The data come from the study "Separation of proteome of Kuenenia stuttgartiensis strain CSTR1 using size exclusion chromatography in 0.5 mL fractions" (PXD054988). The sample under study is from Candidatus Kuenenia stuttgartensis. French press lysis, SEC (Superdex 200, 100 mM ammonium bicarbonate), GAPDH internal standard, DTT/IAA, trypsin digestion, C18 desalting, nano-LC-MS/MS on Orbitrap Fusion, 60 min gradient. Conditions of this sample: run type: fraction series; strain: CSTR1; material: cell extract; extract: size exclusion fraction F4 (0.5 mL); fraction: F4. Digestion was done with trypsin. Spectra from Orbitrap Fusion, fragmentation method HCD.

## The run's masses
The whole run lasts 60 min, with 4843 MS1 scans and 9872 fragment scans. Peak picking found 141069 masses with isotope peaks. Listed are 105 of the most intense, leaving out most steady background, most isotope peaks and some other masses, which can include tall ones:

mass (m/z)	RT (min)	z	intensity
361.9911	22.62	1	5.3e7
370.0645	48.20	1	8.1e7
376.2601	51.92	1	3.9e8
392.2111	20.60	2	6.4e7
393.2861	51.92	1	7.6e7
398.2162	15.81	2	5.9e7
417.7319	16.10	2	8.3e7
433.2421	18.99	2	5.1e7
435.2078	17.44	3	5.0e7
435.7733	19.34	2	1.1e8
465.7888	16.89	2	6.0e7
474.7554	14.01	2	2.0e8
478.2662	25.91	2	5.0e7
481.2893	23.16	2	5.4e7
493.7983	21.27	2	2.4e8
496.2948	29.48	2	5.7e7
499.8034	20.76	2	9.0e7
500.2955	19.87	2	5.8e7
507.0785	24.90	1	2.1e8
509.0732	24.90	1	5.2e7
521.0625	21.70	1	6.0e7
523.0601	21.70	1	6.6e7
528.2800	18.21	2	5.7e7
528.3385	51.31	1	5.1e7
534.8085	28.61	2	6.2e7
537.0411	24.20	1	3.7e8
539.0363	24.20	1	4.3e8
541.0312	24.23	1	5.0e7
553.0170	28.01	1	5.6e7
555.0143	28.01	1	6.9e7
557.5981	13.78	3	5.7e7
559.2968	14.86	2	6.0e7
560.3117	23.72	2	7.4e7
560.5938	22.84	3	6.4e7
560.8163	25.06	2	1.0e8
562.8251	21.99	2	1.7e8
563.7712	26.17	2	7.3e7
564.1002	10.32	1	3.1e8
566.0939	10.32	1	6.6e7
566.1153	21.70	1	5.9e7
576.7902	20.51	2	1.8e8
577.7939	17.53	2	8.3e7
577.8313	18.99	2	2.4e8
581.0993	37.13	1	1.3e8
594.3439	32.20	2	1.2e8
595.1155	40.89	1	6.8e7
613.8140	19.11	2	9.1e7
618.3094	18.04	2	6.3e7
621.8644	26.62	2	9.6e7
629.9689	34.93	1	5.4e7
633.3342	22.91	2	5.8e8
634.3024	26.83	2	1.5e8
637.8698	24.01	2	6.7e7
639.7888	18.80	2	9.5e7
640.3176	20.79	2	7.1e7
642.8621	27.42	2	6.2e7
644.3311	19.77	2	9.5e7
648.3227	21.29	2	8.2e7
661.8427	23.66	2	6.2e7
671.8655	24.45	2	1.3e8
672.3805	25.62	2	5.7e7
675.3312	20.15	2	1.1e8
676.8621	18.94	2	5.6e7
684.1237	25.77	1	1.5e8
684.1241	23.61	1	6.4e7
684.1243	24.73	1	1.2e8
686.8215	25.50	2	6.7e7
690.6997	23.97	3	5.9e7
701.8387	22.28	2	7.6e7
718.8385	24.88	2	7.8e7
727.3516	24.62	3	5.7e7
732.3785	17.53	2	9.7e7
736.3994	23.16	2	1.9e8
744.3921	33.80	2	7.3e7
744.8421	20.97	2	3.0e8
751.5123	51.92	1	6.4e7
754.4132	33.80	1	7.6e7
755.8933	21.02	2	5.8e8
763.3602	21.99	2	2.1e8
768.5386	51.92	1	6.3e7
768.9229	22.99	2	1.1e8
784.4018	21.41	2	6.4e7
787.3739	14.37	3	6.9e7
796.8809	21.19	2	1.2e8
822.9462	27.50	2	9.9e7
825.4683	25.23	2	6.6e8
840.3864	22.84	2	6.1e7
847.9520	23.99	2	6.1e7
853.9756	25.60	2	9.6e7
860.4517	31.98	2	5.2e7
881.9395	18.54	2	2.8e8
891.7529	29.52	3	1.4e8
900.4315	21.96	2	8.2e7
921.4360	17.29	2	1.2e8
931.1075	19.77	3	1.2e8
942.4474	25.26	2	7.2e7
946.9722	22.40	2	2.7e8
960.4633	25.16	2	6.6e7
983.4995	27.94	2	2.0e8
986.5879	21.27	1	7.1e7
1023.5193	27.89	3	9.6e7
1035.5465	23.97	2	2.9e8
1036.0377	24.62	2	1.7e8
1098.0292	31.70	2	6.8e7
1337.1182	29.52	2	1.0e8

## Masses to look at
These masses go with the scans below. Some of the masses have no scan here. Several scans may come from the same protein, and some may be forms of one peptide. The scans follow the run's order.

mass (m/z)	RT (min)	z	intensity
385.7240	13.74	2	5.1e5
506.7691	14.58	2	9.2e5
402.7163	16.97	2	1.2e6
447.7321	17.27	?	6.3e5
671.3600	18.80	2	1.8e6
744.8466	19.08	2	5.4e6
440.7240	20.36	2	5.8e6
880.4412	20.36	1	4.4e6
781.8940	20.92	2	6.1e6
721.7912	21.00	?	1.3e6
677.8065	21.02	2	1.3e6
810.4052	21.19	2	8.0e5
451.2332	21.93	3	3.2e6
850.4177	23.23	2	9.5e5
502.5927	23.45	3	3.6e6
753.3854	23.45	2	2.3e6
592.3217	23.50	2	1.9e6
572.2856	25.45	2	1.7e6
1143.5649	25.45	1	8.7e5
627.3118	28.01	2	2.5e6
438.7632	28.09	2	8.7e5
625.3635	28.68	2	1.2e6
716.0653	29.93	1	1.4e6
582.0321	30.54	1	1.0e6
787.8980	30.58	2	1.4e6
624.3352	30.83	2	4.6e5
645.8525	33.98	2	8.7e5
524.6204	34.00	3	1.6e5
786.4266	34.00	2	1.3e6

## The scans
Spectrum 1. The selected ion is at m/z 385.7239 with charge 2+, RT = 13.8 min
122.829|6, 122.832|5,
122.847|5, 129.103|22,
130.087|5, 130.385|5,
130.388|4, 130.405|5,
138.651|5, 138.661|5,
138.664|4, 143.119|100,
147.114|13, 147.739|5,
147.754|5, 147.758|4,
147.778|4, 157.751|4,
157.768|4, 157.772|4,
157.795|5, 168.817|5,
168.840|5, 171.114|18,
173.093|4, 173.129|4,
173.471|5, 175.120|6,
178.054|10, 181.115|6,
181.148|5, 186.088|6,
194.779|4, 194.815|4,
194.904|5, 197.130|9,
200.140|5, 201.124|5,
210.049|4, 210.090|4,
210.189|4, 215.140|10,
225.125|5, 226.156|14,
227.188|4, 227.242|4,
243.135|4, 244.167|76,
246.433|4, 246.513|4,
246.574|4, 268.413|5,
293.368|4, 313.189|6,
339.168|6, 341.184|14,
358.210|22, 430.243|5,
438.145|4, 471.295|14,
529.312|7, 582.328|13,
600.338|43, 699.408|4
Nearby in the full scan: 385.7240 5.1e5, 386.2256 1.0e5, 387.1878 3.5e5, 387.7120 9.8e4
Peak annotations: 147.11 -> y1 +K; 244.17 -> y2 +P; 358.21 -> y3 +N; 471.30 -> y4 +I; 600.34 -> y5 +E; 699.41 -> y6 +V; 171.11 -> b2 +AV; 129.10 -> y1-H2O; 130.09 -> y1-NH3; 226.16 -> y2-H2O; 341.18 -> y3-NH3; 582.33 -> y5-H2O; 143.12 -> a2; 215.14 -> internal EI-CO; 225.13 -> internal EI-H2O; 243.14 -> internal EI
Top hit: AVEINPK, probability 0.99
Protein: Uncharacterized protein (kuste4184, Q1Q4K3, Kuenenia stuttgartiensis)

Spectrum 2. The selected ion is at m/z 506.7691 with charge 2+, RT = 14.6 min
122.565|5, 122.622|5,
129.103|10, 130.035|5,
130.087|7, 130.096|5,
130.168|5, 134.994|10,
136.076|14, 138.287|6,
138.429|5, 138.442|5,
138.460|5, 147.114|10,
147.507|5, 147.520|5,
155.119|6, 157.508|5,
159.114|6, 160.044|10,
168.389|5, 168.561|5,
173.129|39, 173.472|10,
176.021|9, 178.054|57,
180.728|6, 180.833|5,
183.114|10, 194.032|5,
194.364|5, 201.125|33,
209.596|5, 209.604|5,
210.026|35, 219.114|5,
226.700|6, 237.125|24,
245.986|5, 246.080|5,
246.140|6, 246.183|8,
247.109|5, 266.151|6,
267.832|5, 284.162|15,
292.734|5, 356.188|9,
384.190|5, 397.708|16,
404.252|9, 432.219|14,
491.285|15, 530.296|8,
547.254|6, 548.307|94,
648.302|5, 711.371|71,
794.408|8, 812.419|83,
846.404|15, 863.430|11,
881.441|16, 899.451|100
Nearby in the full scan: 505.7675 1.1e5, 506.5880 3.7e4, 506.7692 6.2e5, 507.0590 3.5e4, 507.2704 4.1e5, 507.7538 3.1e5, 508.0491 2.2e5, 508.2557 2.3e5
Peak annotations: 147.11 -> y1 +K; 246.18 -> y2 +V; 404.25 -> y4 +GT; 491.29 -> y5 +S; 548.31 -> y6 +G; 711.37 -> y7 +Y; 356.19 -> y7 2+; 812.42 -> y8 +T; 899.45 -> y9 +S; 201.13 -> b2 +IS; 129.10 -> y1-H2O; 130.09 -> y1-NH3; 530.30 -> y6-H2O; 794.41 -> y8-H2O; 397.71 -> y8-H2O 2+; 881.44 -> y9-H2O; 183.11 -> b2-H2O; 284.16 -> b3-H2O; 648.30 -> b7-H2O; 173.13 -> a2; 136.08 -> immonium Y
Top hit: ISTYGSGTVK, probability 0.99
Protein: Uncharacterized protein (KsCSTR_33770, A0A6G7GT61, Kuenenia stuttgartiensis)

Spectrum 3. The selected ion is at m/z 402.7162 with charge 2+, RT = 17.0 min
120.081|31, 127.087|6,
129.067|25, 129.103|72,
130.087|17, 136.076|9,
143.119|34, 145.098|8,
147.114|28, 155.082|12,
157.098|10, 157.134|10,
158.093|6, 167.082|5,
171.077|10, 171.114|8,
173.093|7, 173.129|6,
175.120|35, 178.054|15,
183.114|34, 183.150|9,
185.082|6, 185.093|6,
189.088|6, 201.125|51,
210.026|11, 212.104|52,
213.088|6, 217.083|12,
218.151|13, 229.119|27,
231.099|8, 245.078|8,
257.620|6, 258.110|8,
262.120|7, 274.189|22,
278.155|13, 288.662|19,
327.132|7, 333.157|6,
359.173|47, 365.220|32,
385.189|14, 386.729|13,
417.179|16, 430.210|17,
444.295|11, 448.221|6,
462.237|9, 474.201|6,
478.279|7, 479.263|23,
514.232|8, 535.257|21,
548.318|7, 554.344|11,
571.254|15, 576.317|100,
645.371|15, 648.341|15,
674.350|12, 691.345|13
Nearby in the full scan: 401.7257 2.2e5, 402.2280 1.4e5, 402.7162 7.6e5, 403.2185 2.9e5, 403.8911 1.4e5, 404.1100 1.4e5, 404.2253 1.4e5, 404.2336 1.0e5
Peak annotations: 147.11 -> y1 +K; 218.15 -> y2 +A; 365.22 -> y3 +F; 479.26 -> y4 +N; 576.32 -> y5 +P; 288.66 -> y5 2+; 691.35 -> y6 +D; 229.12 -> b2 +ID; 129.10 -> y1-H2O; 130.09 -> y1-NH3; 462.24 -> y4-NH3; 201.13 -> a2; 327.13 -> internal DPN; 333.16 -> internal NFA; 359.17 -> internal PNF; 430.21 -> internal PNFA; 474.20 -> internal DPNF; 120.08 -> immonium F
Top hit: IDPNFAK, probability 0.99
Protein: Uncharacterized protein (kuste4184, Q1Q4K3, Kuenenia stuttgartiensis)

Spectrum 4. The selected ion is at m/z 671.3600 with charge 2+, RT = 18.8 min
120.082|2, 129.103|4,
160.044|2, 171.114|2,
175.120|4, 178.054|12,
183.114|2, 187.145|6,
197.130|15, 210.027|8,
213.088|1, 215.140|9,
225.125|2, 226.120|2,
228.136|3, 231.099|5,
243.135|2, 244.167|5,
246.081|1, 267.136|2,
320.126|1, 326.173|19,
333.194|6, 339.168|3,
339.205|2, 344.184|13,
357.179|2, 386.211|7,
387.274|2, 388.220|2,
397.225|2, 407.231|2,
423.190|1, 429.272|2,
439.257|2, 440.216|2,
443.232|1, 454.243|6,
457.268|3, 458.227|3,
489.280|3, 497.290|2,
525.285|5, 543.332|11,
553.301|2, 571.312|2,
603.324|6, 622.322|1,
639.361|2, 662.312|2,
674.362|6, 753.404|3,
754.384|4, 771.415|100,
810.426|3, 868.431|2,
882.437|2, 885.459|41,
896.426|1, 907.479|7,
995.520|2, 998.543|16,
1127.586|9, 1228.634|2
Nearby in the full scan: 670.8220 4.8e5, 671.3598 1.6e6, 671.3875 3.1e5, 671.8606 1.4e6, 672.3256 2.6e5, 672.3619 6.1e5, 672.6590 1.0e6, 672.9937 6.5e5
Peak annotations: 175.12 -> y1 +R; 489.28 -> y4 +TNV; 603.32 -> y5 +N; 674.36 -> y6 +A; 771.42 -> y7 +P; 386.21 -> y7 2+; 885.46 -> y8 +N; 443.23 -> y8 2+; 998.54 -> y9 +L; 1127.59 -> y10 +E; 1228.63 -> y11 +T; 215.14 -> b2 +LT; 344.18 -> b3 +E; 457.27 -> b4 +L; 571.31 -> b5 +N; 753.40 -> y7-H2O; 754.38 -> y7-NH3; 868.43 -> y8-NH3; 197.13 -> b2-H2O; 326.17 -> b3-H2O; 439.26 -> b4-H2O; 553.30 -> b5-H2O; 187.15 -> a2; 429.27 -> a4; 213.09 -> internal TE-H2O; 225.13 -> internal EL-H2O; 228.14 -> internal LN; 231.10 -> internal TE; 243.14 -> internal EL; 339.17 -> internal ELN-H2O; 357.18 -> internal ELN; 458.23 -> internal TELN
Top hit: LTELNPANTNVR, probability 0.99
Protein: Uncharacterized protein (KsCSTR_36770, Q1Q6D5, Kuenenia stuttgartiensis)

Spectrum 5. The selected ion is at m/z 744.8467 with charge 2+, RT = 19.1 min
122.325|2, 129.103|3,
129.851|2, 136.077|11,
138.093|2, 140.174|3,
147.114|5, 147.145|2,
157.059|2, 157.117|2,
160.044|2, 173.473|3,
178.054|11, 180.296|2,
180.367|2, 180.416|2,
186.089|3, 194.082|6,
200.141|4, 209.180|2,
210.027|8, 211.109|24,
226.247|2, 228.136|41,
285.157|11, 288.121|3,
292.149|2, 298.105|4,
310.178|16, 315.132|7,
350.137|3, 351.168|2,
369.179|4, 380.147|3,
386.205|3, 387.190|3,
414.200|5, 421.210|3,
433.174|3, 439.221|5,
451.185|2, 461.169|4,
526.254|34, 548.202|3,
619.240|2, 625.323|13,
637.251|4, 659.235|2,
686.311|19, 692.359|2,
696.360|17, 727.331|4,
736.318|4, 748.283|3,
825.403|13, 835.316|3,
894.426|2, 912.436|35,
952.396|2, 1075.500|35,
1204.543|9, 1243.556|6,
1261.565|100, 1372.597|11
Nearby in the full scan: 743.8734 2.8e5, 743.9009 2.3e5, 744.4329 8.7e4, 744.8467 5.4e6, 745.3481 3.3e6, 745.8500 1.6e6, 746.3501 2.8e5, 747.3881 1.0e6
Peak annotations: 147.11 -> y1 +K; 310.18 -> y2 +Y; 439.22 -> y3 +E; 526.25 -> y4 +S; 625.32 -> y5 +V; 696.36 -> y6 +A; 825.40 -> y7 +E; 912.44 -> y8 +S; 1075.50 -> y9 +Y; 1204.54 -> y10 +E; 1261.57 -> y11 +G; 228.14 -> b2 +VQ; 285.16 -> b3 +G; 414.20 -> b4 +E; 129.10 -> y1-H2O; 421.21 -> y3-H2O; 894.43 -> y8-H2O; 1243.56 -> y11-H2O; 1372.60 -> y12-NH3; 686.31 -> y12-H2O 2+; 211.11 -> b2-NH3; 200.14 -> a2; 386.21 -> a4; 186.09 -> internal QG; 288.12 -> internal SEA; 315.13 -> internal QGE; 350.14 -> internal GEY; 380.15 -> internal EYS; 387.19 -> internal SEAV; 451.19 -> internal YSEA; 136.08 -> immonium Y
Top hit: VQGEYSEAVSEYK, probability 0.99
Protein: Uncharacterized protein (kuste4184, Q1Q4K3, Kuenenia stuttgartiensis)

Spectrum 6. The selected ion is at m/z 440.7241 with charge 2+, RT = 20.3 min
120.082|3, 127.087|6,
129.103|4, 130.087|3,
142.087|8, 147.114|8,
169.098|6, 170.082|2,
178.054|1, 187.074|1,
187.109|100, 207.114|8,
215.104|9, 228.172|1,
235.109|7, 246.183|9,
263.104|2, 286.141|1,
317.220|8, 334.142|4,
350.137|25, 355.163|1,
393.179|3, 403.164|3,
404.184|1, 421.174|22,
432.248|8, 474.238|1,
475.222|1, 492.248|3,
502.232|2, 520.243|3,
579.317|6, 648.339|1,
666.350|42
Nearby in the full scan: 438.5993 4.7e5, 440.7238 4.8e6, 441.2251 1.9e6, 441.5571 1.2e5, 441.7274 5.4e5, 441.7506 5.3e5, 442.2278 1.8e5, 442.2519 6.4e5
Peak annotations: 147.11 -> y1 +K; 246.18 -> y2 +V; 317.22 -> y3 +A; 432.25 -> y4 +D; 579.32 -> y5 +F; 666.35 -> y6 +S; 215.10 -> b2 +DV; 129.10 -> y1-H2O; 130.09 -> y1-NH3; 228.17 -> y2-H2O; 648.34 -> y6-H2O; 187.11 -> a2; 187.07 -> internal DA; 207.11 -> internal SF-CO; 235.11 -> internal SF; 263.10 -> internal FD; 286.14 -> internal DAV; 334.14 -> internal FDA; 350.14 -> internal SFD; 421.17 -> internal SFDA; 120.08 -> immonium F
Top hit: DVSFDAVK, probability 0.99
Protein: PpiC domain-containing protein (kuste3099, Q1Q1H0, Kuenenia stuttgartiensis)

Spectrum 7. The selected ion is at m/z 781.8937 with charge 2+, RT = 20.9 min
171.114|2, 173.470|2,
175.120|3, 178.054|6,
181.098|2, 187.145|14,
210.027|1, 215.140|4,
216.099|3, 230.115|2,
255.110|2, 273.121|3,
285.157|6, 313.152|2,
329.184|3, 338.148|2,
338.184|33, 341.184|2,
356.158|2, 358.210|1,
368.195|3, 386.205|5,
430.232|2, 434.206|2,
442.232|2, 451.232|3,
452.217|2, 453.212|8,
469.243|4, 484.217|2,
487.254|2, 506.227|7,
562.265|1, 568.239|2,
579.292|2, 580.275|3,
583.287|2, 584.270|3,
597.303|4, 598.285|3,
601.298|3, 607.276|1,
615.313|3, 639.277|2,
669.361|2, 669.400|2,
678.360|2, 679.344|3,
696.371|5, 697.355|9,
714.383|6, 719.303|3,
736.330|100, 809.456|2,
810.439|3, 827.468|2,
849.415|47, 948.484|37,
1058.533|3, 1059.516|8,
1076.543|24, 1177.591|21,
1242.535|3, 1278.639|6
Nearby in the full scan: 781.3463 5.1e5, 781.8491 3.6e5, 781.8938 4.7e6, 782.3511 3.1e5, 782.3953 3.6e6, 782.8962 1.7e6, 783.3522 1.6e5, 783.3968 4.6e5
Peak annotations: 175.12 -> y1 +R; 338.18 -> y2 +Y; 453.21 -> y3 +D; 568.24 -> y4 +D; 639.28 -> y5 +A; 736.33 -> y6 +P; 849.42 -> y7 +I; 948.48 -> y8 +V; 1076.54 -> y9 +Q; 1177.59 -> y10 +T; 1278.64 -> y11 +T; 171.11 -> b2 +IG; 285.16 -> b3 +N; 386.21 -> b4 +T; 487.25 -> b5 +T; 615.31 -> b6 +Q; 714.38 -> b7 +V; 827.47 -> b8 +I; 719.30 -> y6-NH3; 1058.53 -> y9-H2O; 1059.52 -> y9-NH3; 368.20 -> b4-H2O; 469.24 -> b5-H2O; 597.30 -> b6-H2O; 598.29 -> b6-NH3; 696.37 -> b7-H2O; 697.36 -> b7-NH3; 809.46 -> b8-H2O; 810.44 -> b8-NH3; 358.21 -> a4; 216.10 -> internal NT; 230.12 -> internal TQ; 255.11 -> internal GNT-H2O; 273.12 -> internal GNT; 329.18 -> internal TQV; 430.23 -> internal TTQV
Top hit: IGNTTQVIPADDYR, probability 0.99
Protein: Reelin domain-containing protein (KsCSTR_00440, Q1PV87, Kuenenia stuttgartiensis)

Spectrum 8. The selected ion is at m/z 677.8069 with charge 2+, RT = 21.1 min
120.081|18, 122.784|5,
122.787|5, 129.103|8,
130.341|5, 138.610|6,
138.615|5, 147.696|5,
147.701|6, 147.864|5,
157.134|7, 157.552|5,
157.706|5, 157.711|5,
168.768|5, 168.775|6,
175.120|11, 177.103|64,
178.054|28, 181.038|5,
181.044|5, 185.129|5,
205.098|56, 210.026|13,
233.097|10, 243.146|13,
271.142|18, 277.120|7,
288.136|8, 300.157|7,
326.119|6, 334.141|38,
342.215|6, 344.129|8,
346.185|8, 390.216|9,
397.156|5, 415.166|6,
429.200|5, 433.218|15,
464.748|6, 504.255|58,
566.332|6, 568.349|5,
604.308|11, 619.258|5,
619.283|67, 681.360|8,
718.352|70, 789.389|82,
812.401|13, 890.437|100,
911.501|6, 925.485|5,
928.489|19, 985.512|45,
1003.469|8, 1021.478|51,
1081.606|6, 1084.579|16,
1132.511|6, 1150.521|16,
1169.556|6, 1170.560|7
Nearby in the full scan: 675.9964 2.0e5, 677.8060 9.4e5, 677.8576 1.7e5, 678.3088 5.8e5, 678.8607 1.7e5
Peak annotations: 175.12 -> y1 +R; 346.19 -> y3 +GN; 433.22 -> y4 +S; 504.26 -> y5 +A; 619.28 -> y6 +D; 718.35 -> y7 +V; 789.39 -> y8 +A; 890.44 -> y9 +T; 1021.48 -> y10 +M; 1150.52 -> y11 +E; 205.10 -> b2 +GF; 334.14 -> b3 +E; 1003.47 -> y10-H2O; 1132.51 -> y11-H2O; 619.26 -> b6-H2O; 177.10 -> a2; 233.10 -> internal MT; 277.12 -> internal FE; 120.08 -> immonium F
Top hit: GFEMTAVDASGNR, probability 0.99
Protein: Reelin domain-containing protein (KsCSTR_00440, Q1PV87, Kuenenia stuttgartiensis)
Looks chimeric with: GGGVVGPNLGTVGDR, 2+, precursor 677.86. Ions: 271.14 -> b4; 604.31 -> y6; 928.49 -> y9; 985.51 -> y10; 1084.58 -> y11

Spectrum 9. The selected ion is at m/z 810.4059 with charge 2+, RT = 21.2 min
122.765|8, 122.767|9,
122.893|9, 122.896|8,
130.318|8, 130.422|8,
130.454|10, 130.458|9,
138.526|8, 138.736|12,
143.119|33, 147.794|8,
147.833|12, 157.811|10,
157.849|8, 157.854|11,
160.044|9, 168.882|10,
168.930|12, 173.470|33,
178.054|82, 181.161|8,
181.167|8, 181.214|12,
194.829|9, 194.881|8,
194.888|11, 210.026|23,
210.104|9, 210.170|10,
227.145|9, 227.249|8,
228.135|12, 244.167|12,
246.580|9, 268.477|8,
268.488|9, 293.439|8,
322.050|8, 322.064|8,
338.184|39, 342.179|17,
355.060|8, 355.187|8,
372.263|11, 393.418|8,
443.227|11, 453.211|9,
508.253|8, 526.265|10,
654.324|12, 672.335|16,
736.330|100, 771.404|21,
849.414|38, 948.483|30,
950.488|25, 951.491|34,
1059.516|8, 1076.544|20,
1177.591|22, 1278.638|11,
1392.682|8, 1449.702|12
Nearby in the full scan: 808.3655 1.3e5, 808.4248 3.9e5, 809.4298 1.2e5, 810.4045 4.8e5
Compared with scan 7, this peptide measures about 57.02 Da heavier. Recurring here: that scan's y2, y3, y6, y7, y8, y9, y10 and y11. Shifted by that mass: that scan's b2 to 228.14, b3 to 342.18, b4 to 443.23, b6 to 672.34, b7 to 771.40.
Peak annotations: 338.18 -> y2 +YR; 453.21 -> y3 +D; 736.33 -> y6 +PAD; 849.41 -> y7 +I; 948.48 -> y8 +V; 1076.54 -> y9 +Q; 1177.59 -> y10 +T; 1278.64 -> y11 +T; 1392.68 -> y12 +N; 1449.70 -> y13 +G; 228.14 -> b2 +[+57.0215]-IG; 342.18 -> b3 +N; 443.23 -> b4 +T; 672.34 -> b6 +TQ; 771.40 -> b7 +V; 1059.52 -> y9-NH3; 526.27 -> b5-H2O; 654.32 -> b6-H2O; 143.12 -> a1
Top hit: [+57.0215]-IGNTTQVIPADDYR, probability 0.85
Protein: Reelin domain-containing protein (KsCSTR_00440, Q1PV87, Kuenenia stuttgartiensis)

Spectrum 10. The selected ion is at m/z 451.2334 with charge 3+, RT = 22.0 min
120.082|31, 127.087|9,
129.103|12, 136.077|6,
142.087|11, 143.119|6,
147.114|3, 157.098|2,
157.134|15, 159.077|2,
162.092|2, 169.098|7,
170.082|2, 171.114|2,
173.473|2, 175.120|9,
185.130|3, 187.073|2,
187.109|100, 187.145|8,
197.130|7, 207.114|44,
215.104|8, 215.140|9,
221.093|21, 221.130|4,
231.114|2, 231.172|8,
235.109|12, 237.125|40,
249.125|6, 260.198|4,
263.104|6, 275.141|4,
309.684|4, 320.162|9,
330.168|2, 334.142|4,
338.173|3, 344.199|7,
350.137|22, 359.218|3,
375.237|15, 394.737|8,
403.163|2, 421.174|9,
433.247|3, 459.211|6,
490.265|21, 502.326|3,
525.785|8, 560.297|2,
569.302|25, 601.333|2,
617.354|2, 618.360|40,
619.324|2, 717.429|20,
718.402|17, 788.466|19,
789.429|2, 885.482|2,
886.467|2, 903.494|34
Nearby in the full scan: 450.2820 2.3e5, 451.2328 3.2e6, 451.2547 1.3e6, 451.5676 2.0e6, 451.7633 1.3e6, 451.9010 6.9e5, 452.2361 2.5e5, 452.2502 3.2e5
Against scan 6, the neutral mass is about 471.24 Da heavier. The peaks in common include that scan's b2. Moved by the same mass: scan 6's y1 to 618.36 (y5 here), y2 to 717.43 (y6 here), y3 to 788.47 (y7 here), y4 to 903.49 (y8 here).
Peak annotations: 175.12 -> y1 +R; 375.24 -> y3 +TV; 490.27 -> y4 +D; 618.36 -> y5 +K; 309.68 -> y5 2+; 717.43 -> y6 +V; 359.22 -> y6 2+; 788.47 -> y7 +A; 394.74 -> y7 2+; 903.49 -> y8 +D; 525.79 -> y9 2+ +F; 569.30 -> y10 2+ +S; 215.10 -> b2 +DV; 237.13 -> y4-NH3 2+; 601.33 -> y5-NH3; 885.48 -> y8-H2O; 886.47 -> y8-NH3; 560.30 -> y10-H2O 2+; 187.11 -> a2; 143.12 -> internal AV-CO; 159.08 -> internal DA-CO; 171.11 -> internal AV; 187.07 -> internal DA; 207.11 -> internal SF-CO; 235.11 -> internal SF; 263.10 -> internal FD; 334.14 -> internal FDA; 350.14 -> internal SFD; 421.17 -> internal SFDA; 120.08 -> immonium F
Top hit: DVSFDAVKDTVR, probability 0.99
Protein: PpiC domain-containing protein (kuste3099, Q1Q1H0, Kuenenia stuttgartiensis)

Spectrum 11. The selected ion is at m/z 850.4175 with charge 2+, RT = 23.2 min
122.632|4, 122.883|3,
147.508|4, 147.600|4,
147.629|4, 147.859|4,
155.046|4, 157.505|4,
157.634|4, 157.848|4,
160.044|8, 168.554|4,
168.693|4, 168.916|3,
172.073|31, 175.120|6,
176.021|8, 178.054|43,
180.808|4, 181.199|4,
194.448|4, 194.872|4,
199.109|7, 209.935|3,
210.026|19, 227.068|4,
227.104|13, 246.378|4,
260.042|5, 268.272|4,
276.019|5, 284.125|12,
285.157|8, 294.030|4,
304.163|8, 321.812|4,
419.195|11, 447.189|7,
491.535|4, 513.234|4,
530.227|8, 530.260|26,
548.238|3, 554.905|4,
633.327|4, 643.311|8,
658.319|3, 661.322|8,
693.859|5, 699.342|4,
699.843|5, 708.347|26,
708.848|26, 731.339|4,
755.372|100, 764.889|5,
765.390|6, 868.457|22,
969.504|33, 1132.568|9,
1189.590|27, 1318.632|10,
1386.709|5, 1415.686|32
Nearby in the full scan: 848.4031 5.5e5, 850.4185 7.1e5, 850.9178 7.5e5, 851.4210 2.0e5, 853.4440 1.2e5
Peak annotations: 175.12 -> y1 +R; 304.16 -> y2 +E; 530.26 -> y4 +PE; 658.32 -> y5 +Q; 755.37 -> y6 +P; 868.46 -> y7 +L; 969.50 -> y8 +T; 1132.57 -> y9 +Y; 1189.59 -> y10 +G; 1318.63 -> y11 +E; 1415.69 -> y12 +P; 708.35 -> y12 2+; 764.89 -> y13 2+ +L; 172.07 -> b2 +GN; 285.16 -> b3 +L; 731.34 -> b7; 513.23 -> y4-NH3; 699.34 -> y12-H2O 2+; 155.05 -> b2-NH3; 199.11 -> internal PE-CO; 227.10 -> internal PE; 284.13 -> internal PEG; 447.19 -> internal PEGY; 548.24 -> internal PEGYT; 661.32 -> internal PEGYTL; 699.84 -> y12-H2O 2+ M+1; 708.85 -> y12 2+ M+1; 765.39 -> y13 2+ M+1
Top hit: GNLPEGYTLPQPEER, probability 0.99
Protein: Uncharacterized protein (KsCSTR_33770, A0A6G7GT61, Kuenenia stuttgartiensis)

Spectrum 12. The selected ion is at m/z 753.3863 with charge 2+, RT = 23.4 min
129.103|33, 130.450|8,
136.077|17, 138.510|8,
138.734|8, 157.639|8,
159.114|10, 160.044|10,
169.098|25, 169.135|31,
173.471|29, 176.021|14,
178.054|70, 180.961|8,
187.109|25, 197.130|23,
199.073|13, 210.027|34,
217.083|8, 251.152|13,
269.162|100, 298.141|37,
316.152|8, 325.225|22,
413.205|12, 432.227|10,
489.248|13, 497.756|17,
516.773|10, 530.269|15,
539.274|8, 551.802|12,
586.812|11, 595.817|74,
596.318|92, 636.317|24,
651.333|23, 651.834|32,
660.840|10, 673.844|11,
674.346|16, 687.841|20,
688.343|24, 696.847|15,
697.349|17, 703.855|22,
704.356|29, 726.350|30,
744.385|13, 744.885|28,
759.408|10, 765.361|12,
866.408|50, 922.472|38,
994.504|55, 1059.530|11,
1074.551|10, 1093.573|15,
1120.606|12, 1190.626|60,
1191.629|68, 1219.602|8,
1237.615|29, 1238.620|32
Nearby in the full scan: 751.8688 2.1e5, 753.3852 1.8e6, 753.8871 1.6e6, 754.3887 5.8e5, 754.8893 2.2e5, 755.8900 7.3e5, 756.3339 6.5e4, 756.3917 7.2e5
Peak annotations: 269.16 -> y2 +HL; 432.23 -> y3 +Y; 489.25 -> y4 +G; 636.32 -> y5 +F; 765.36 -> y6 +E; 866.41 -> y7 +T; 994.50 -> y8 +K; 497.76 -> y8 2+; 1093.57 -> y9 +V; 1190.63 -> y10 +P; 595.82 -> y10 2+; 703.86 -> y12 2+ +SE; 187.11 -> b2 +VS; 316.15 -> b3 +E; 413.21 -> b4 +P; 1074.55 -> b10; 1237.62 -> b11 +Y; 687.84 -> b12 2+ +H; 251.15 -> y2-H2O; 586.81 -> y10-H2O 2+; 651.33 -> y11-H2O 2+; 169.10 -> b2-H2O; 298.14 -> b3-H2O; 1219.60 -> b11-H2O; 159.11 -> a2; 744.39 -> p-H2O 2+; 169.14 -> internal PV-CO; 197.13 -> internal PV; 199.07 -> internal SE-H2O; 217.08 -> internal SE; 325.23 -> internal PVK; 136.08 -> immonium Y; 596.32 -> y10 2+ M+1; 651.83 -> y11-H2O 2+ M+1; 688.34 -> b12 2+ M+1; 704.36 -> y12 2+ M+1; 1191.63 -> y10 M+1; 1238.62 -> b11 M+1
Top hit: VSEPVKTEFGYHL, probability 0.99
Protein: PpiC domain-containing protein (kuste3099, Q1Q1H0, Kuenenia stuttgartiensis)

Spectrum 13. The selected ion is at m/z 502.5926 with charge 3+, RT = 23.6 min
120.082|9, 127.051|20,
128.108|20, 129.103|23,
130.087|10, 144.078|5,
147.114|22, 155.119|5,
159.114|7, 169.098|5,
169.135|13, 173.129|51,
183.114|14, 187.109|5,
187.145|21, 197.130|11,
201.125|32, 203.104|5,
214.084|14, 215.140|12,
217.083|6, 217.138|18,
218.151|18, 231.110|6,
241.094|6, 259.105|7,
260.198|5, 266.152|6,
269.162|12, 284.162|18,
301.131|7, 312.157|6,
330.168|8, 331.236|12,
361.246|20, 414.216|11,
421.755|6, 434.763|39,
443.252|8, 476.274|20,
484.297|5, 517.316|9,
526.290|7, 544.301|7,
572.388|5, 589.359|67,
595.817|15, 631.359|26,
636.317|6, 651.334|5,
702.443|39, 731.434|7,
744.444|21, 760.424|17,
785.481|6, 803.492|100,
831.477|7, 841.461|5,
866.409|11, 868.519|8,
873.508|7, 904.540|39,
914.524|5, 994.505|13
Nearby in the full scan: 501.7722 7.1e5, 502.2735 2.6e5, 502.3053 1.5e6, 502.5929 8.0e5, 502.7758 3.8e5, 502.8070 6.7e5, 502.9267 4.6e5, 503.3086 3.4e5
The same neutral mass as scan 12, at another charge and at about the same time. Recurring here: that scan's b2, y2, y5, y7, y8 and y10 2+.
Peak annotations: 269.16 -> y2 +HL; 636.32 -> y5 +FGY; 866.41 -> y7 +TE; 994.51 -> y8 +K; 595.82 -> y10 2+ +PV; 187.11 -> b2 +VS; 414.22 -> y3-H2O; 651.33 -> y11-H2O 2+; 169.10 -> b2-H2O; 159.11 -> a2; 120.08 -> immonium F
Top hit: VSEPVKTEFGYHL, probability 0.90
Protein: PpiC domain-containing protein (kuste3099, Q1Q1H0, Kuenenia stuttgartiensis)

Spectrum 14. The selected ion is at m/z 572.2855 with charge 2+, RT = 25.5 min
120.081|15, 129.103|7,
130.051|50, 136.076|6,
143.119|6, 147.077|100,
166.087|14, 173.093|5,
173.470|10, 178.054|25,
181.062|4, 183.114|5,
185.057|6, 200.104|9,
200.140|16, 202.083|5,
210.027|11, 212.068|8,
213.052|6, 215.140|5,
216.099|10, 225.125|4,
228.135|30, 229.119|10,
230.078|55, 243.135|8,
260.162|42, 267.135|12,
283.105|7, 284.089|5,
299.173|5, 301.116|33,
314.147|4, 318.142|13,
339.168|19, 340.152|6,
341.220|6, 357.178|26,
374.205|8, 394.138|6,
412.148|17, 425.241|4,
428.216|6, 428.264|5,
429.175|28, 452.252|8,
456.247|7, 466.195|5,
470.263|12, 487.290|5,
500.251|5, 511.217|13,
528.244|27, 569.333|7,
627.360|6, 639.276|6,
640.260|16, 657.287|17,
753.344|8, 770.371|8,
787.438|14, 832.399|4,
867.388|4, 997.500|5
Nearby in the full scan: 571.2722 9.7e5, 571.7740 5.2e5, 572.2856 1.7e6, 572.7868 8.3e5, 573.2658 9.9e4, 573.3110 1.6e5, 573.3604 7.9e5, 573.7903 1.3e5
Peak annotations: 147.08 -> y1 +Q; 260.16 -> y2 +L; 374.21 -> y3 +N; 487.29 -> y4 +I; 230.08 -> b2 +DN; 301.12 -> b3 +A; 429.18 -> b4 +Q; 528.24 -> b5 +V; 657.29 -> b6 +E; 770.37 -> b7 +I; 997.50 -> b9 +NL; 130.05 -> y1-NH3; 243.14 -> y2-NH3; 357.18 -> y3-NH3; 470.26 -> y4-NH3; 212.07 -> b2-H2O; 213.05 -> b2-NH3; 283.11 -> b3-H2O; 284.09 -> b3-NH3; 412.15 -> b4-NH3; 511.22 -> b5-NH3; 639.28 -> b6-H2O; 640.26 -> b6-NH3; 753.34 -> b7-NH3; 867.39 -> b8-NH3; 202.08 -> a2; 500.25 -> a5; 200.10 -> internal AQ; 200.14 -> internal QV-CO; 228.14 -> internal QV; 229.12 -> internal VE; 299.17 -> internal AQV; 314.15 -> internal NAQ; 341.22 -> internal INL; 428.22 -> internal AQVE; 456.25 -> internal VEIN
Top hit: DNAQVEINLQ, probability 0.99
Protein: PpiC domain-containing protein (kuste3099, Q1Q1H0, Kuenenia stuttgartiensis)

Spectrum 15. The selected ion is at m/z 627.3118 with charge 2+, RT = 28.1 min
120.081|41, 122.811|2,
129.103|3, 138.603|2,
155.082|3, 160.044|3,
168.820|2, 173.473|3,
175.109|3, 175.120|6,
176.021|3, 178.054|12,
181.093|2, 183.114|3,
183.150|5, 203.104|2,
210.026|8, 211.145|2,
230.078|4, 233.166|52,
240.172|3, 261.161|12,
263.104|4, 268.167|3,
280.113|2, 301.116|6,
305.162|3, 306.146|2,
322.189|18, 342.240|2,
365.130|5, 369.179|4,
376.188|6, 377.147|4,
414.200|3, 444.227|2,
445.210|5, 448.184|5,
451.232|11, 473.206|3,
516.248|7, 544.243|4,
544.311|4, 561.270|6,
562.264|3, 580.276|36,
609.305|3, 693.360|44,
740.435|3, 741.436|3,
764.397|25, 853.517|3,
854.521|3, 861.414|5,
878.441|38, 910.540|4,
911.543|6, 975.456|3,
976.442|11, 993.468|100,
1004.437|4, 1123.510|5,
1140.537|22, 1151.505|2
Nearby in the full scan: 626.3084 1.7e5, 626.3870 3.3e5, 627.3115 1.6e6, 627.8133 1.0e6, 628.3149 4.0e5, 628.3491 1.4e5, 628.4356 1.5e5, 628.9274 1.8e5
Peak annotations: 175.12 -> y1 +R; 322.19 -> y2 +F; 451.23 -> y3 +E; 580.28 -> y4 +E; 693.36 -> y5 +I; 764.40 -> y6 +A; 878.44 -> y7 +N; 993.47 -> y8 +D; 1140.54 -> y9 +F; 261.16 -> b2 +LF; 376.19 -> b3 +D; 561.27 -> b5 +NA; 305.16 -> y2-NH3; 562.26 -> y4-H2O; 861.41 -> y7-NH3; 975.46 -> y8-H2O; 976.44 -> y8-NH3; 1123.51 -> y9-NH3; 473.21 -> b4-NH3; 544.24 -> b5-NH3; 233.17 -> a2; 230.08 -> internal DN; 263.10 -> internal FD; 301.12 -> internal DNA; 377.15 -> internal FDN; 414.20 -> internal DNAI; 448.18 -> internal FDNA; 120.08 -> immonium F
Top hit: LFDNAIEEFR, probability 0.99
Protein: Uncharacterized protein (kuste4184, Q1Q4K3, Kuenenia stuttgartiensis)

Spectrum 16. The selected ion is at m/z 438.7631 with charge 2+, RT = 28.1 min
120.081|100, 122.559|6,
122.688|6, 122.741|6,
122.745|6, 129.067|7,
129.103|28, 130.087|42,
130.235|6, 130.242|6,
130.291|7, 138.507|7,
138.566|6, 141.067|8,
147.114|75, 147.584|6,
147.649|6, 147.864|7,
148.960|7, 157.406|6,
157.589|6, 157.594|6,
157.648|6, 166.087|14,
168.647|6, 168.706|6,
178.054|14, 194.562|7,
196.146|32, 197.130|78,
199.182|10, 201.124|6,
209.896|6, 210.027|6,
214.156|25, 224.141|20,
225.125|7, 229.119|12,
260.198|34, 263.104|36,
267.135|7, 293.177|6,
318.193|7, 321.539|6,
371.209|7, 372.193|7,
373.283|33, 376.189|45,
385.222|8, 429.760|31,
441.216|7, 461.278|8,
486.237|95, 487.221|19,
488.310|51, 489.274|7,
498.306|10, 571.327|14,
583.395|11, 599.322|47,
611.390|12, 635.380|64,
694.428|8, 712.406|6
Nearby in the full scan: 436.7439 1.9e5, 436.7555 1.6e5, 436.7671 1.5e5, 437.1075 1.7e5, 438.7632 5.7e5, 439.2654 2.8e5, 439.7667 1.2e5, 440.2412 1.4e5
Peak annotations: 147.11 -> y1 +K; 260.20 -> y2 +I; 373.28 -> y3 +L; 488.31 -> y4 +D; 635.38 -> y5 +F; 318.19 -> y5 2+; 129.10 -> y1-H2O; 130.09 -> y1-NH3; 224.14 -> b2-H2O; 225.13 -> b2-NH3; 371.21 -> b3-H2O; 372.19 -> b3-NH3; 486.24 -> b4-H2O; 487.22 -> b4-NH3; 599.32 -> b5-H2O; 712.41 -> b6-H2O; 214.16 -> a2; 429.76 -> p-H2O 2+; 201.12 -> internal DL-CO; 229.12 -> internal DL; 263.10 -> internal FD; 376.19 -> internal LFD; 489.27 -> internal LFDL; 120.08 -> immonium F
Top hit: QLFDLIK, probability 0.98
Protein: Uncharacterized protein (KsCSTR_33770, A0A6G7GT61, Kuenenia stuttgartiensis)

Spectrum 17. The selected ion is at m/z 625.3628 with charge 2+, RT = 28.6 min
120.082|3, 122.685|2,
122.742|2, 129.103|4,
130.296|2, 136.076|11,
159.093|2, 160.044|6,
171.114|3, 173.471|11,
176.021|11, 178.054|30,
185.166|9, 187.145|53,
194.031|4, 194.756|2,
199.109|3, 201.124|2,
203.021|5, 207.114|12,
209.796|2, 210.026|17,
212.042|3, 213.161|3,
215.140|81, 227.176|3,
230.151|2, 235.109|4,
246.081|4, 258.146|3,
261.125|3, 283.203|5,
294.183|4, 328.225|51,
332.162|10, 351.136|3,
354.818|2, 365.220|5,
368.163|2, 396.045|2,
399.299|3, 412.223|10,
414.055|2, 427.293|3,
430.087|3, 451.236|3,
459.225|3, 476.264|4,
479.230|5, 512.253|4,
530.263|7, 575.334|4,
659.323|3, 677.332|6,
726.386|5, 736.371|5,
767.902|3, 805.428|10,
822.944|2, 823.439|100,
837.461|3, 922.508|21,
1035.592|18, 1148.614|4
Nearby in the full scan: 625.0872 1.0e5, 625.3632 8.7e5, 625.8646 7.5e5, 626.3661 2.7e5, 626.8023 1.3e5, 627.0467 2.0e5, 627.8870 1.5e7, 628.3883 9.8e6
Peak annotations: 294.18 -> y2 +FK; 365.22 -> y3 +A; 726.39 -> y6 +TPY; 823.44 -> y7 +P; 412.22 -> y7 2+; 922.51 -> y8 +V; 1035.59 -> y9 +L; 215.14 -> b2 +TL; 328.23 -> b3 +L; 427.29 -> b4 +V; 129.10 -> y1-H2O; 805.43 -> y7-H2O; 187.15 -> a2; 399.30 -> a4; 171.11 -> internal PT-CO; 185.17 -> internal LV-CO; 199.11 -> internal PT; 207.11 -> internal YA-CO; 213.16 -> internal LV; 227.18 -> internal LL; 235.11 -> internal YA; 261.13 -> internal PY; 332.16 -> internal PYA; 459.23 -> internal PTPY; 479.23 -> internal PYAF; 530.26 -> internal PTPYA; 677.33 -> internal PTPYAF; 120.08 -> immonium F; 136.08 -> immonium Y
Top hit: TLLVPTPYAFK, probability 0.99
Protein: Uncharacterized protein (KsCSTR_33770, A0A6G7GT61, Kuenenia stuttgartiensis)

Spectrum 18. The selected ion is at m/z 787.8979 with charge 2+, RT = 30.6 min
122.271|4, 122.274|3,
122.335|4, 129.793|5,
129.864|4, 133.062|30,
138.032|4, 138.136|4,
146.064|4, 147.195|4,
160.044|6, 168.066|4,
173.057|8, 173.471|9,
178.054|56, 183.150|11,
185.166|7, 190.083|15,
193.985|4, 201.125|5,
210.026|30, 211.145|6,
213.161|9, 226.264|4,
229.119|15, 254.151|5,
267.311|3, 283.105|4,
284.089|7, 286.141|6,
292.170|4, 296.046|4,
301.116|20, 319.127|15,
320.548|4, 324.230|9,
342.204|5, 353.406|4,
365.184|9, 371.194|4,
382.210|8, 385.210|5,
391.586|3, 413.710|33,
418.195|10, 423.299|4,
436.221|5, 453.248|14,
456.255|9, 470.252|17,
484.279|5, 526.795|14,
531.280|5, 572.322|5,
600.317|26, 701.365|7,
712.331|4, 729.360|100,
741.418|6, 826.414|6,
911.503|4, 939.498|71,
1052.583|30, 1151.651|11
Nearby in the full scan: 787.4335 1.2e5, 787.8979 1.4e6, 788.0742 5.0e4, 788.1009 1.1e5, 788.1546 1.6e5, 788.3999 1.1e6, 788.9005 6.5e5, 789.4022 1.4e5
Peak annotations: none made
Top hit: no confident match

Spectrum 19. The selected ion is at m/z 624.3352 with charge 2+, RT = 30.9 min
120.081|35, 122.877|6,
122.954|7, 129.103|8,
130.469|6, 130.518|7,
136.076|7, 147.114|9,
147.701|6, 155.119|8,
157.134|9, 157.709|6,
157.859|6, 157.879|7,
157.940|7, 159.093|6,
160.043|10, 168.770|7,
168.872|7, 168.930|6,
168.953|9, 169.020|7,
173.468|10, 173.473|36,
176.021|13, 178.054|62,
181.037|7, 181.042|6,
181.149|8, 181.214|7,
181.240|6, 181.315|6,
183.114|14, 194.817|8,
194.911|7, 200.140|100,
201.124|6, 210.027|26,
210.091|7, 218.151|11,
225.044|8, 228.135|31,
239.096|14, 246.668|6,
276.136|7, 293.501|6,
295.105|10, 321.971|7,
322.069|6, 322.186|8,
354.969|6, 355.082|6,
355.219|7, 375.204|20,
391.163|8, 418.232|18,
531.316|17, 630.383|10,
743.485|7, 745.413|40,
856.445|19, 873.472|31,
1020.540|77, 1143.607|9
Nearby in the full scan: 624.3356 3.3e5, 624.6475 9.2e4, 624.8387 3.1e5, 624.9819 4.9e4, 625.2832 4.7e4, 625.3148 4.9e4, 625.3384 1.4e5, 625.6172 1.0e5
Peak annotations: 147.11 -> y1 +K; 218.15 -> y2 +A; 418.23 -> y4 +AE; 531.32 -> y5 +I; 630.38 -> y6 +V; 745.41 -> y7 +D; 873.47 -> y8 +Q; 1020.54 -> y9 +F; 228.14 -> b2 +NL; 375.20 -> b3 +F; 129.10 -> y1-H2O; 201.12 -> y2-NH3; 856.45 -> y8-NH3; 200.14 -> a2; 276.14 -> internal FQ; 391.16 -> internal FQD; 120.08 -> immonium F
Top hit: NLFQDVIAEAK, probability 0.99
Protein: Putative beta-1,4-galactosyltransferase (cpsJ, Q1Q704, Kuenenia stuttgartiensis)

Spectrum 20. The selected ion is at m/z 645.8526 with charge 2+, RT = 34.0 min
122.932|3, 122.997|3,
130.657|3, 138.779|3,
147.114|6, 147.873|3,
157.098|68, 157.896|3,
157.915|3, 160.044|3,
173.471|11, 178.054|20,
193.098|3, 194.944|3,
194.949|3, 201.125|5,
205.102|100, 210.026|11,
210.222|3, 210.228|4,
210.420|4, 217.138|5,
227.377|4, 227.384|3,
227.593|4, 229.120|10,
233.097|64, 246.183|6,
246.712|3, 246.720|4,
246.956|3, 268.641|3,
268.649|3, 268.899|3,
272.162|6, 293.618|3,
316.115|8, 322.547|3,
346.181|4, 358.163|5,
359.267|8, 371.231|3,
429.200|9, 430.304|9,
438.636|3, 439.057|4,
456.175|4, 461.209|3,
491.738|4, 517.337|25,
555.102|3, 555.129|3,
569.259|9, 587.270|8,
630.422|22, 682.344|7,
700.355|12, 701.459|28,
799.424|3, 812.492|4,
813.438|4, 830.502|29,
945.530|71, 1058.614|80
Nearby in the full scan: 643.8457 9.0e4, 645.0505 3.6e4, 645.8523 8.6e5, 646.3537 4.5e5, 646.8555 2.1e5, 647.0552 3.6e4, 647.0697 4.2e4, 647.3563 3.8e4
Peak annotations: 147.11 -> y1 +K; 246.18 -> y2 +V; 359.27 -> y3 +L; 430.30 -> y4 +A; 517.34 -> y5 +S; 630.42 -> y6 +I; 701.46 -> y7 +A; 830.50 -> y8 +E; 945.53 -> y9 +D; 1058.61 -> y10 +L; 233.10 -> b2 +TM; 346.18 -> b3 +L; 461.21 -> b4 +D; 812.49 -> y8-H2O; 205.10 -> a2; 201.13 -> internal IS; 229.12 -> internal LD; 272.16 -> internal AIS; 316.12 -> internal DEA; 358.16 -> internal LDE; 371.23 -> internal SALV; 429.20 -> internal LDEA
Top hit: TMLDEAISALVK, probability 0.99
Protein: Uncharacterized protein (kuste4184, Q1Q4K3, Kuenenia stuttgartiensis)

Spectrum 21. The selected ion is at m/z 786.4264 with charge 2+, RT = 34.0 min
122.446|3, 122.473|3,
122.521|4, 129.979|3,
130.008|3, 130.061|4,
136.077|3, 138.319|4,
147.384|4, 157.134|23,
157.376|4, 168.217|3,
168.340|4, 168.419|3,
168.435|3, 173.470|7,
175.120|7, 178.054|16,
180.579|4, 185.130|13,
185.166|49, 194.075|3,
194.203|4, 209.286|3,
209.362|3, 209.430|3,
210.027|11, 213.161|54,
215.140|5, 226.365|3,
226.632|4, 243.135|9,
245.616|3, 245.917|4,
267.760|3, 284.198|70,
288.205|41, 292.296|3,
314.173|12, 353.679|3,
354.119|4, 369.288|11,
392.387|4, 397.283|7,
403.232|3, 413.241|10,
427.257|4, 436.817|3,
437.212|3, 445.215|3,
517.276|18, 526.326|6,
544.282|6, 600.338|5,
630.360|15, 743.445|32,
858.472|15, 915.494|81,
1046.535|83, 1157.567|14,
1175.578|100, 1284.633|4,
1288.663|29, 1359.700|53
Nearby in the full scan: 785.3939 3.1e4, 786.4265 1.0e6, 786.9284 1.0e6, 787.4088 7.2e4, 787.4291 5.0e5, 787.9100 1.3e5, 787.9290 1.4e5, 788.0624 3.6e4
Peak annotations: 175.12 -> y1 +R; 288.21 -> y2 +L; 403.23 -> y3 +D; 517.28 -> y4 +N; 630.36 -> y5 +I; 743.45 -> y6 +L; 858.47 -> y7 +D; 915.49 -> y8 +G; 1046.54 -> y9 +M; 1175.58 -> y10 +E; 1288.66 -> y11 +I; 1359.70 -> y12 +A; 213.16 -> b2 +LV; 284.20 -> b3 +A; 397.28 -> b4 +I; 526.33 -> b5 +E; 1157.57 -> y10-H2O; 185.17 -> a2; 369.29 -> a4; 157.13 -> internal AI-CO; 185.13 -> internal AI; 215.14 -> internal IE-CO; 243.14 -> internal IE; 314.17 -> internal AIE; 413.24 -> internal VAIE; 445.22 -> internal AIEM
Top hit: LVAIEMGDLINDLR, probability 0.99
Protein: PpiC domain-containing protein (kuste3099, Q1Q1H0, Kuenenia stuttgartiensis)

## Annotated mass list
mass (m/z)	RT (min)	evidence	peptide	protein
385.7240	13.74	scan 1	AVEINPK	Uncharacterized protein (Q1Q4K3)
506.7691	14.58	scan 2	ISTYGSGTVK	Uncharacterized protein (A0A6G7GT61)
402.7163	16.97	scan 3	IDPNFAK	Uncharacterized protein (Q1Q4K3)
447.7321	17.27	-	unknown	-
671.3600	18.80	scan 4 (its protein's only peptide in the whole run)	LTELNPANTNVR	Uncharacterized protein (Q1Q6D5) (rests on one peptide)
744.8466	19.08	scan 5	VQGEYSEAVSEYK	Uncharacterized protein (Q1Q4K3)
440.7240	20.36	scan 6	DVSFDAVK	PpiC domain-containing protein (Q1Q1H0)
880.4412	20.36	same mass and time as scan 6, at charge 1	DVSFDAVK	PpiC domain-containing protein (Q1Q1H0)
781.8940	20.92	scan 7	IGNTTQVIPADDYR	Reelin domain-containing protein (Q1PV87)
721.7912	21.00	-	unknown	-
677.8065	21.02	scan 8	GFEMTAVDASGNR	Reelin domain-containing protein (Q1PV87)
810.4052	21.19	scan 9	[+57.0215]-IGNTTQVIPADDYR	Reelin domain-containing protein (Q1PV87)
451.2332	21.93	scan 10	DVSFDAVKDTVR	PpiC domain-containing protein (Q1Q1H0)
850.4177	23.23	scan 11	GNLPEGYTLPQPEER	Uncharacterized protein (A0A6G7GT61)
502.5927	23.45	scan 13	VSEPVKTEFGYHL	PpiC domain-containing protein (Q1Q1H0)
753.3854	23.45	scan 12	VSEPVKTEFGYHL	PpiC domain-containing protein (Q1Q1H0)
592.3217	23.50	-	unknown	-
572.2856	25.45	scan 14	DNAQVEINLQ	PpiC domain-containing protein (Q1Q1H0)
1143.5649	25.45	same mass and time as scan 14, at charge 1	DNAQVEINLQ	PpiC domain-containing protein (Q1Q1H0)
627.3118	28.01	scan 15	LFDNAIEEFR	Uncharacterized protein (Q1Q4K3)
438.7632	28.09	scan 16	QLFDLIK	Uncharacterized protein (A0A6G7GT61)
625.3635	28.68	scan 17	TLLVPTPYAFK	Uncharacterized protein (A0A6G7GT61)
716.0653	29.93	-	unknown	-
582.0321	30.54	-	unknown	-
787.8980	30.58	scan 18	unknown	-
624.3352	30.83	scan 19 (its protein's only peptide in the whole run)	NLFQDVIAEAK	cpsJ (rests on one peptide)
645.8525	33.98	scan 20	TMLDEAISALVK	Uncharacterized protein (Q1Q4K3)
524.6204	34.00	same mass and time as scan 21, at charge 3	LVAIEMGDLINDLR	PpiC domain-containing protein (Q1Q1H0)
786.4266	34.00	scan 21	LVAIEMGDLINDLR	PpiC domain-containing protein (Q1Q1H0)

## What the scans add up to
- Scans 1, 3, 5, 15 and 20: 5 peptides of Uncharacterized protein (kuste4184, Q1Q4K3, Kuenenia stuttgartiensis). These scans cover residues 69-87, 135-147, 274-283 and 383-389 of its 423 residues.
- Scans 2, 11, 16 and 17: 4 peptides of Uncharacterized protein (KsCSTR_33770, A0A6G7GT61, Kuenenia stuttgartiensis). These scans cover residues 39-49, 71-77, 171-185 and 214-223 of its 253 residues.
- Scans 6, 10, 12, 13, 14 and 21: 5 peptides of PpiC domain-containing protein (kuste3099, Q1Q1H0, Kuenenia stuttgartiensis). These scans cover residues 364-376, 387-398 and 401-424 of its 424 residues.
- Scans 7, 8 and 9: 2 peptides of Reelin domain-containing protein (KsCSTR_00440, Q1PV87, Kuenenia stuttgartiensis). These scans cover residues 93-105 and 112-125 of its 192 residues.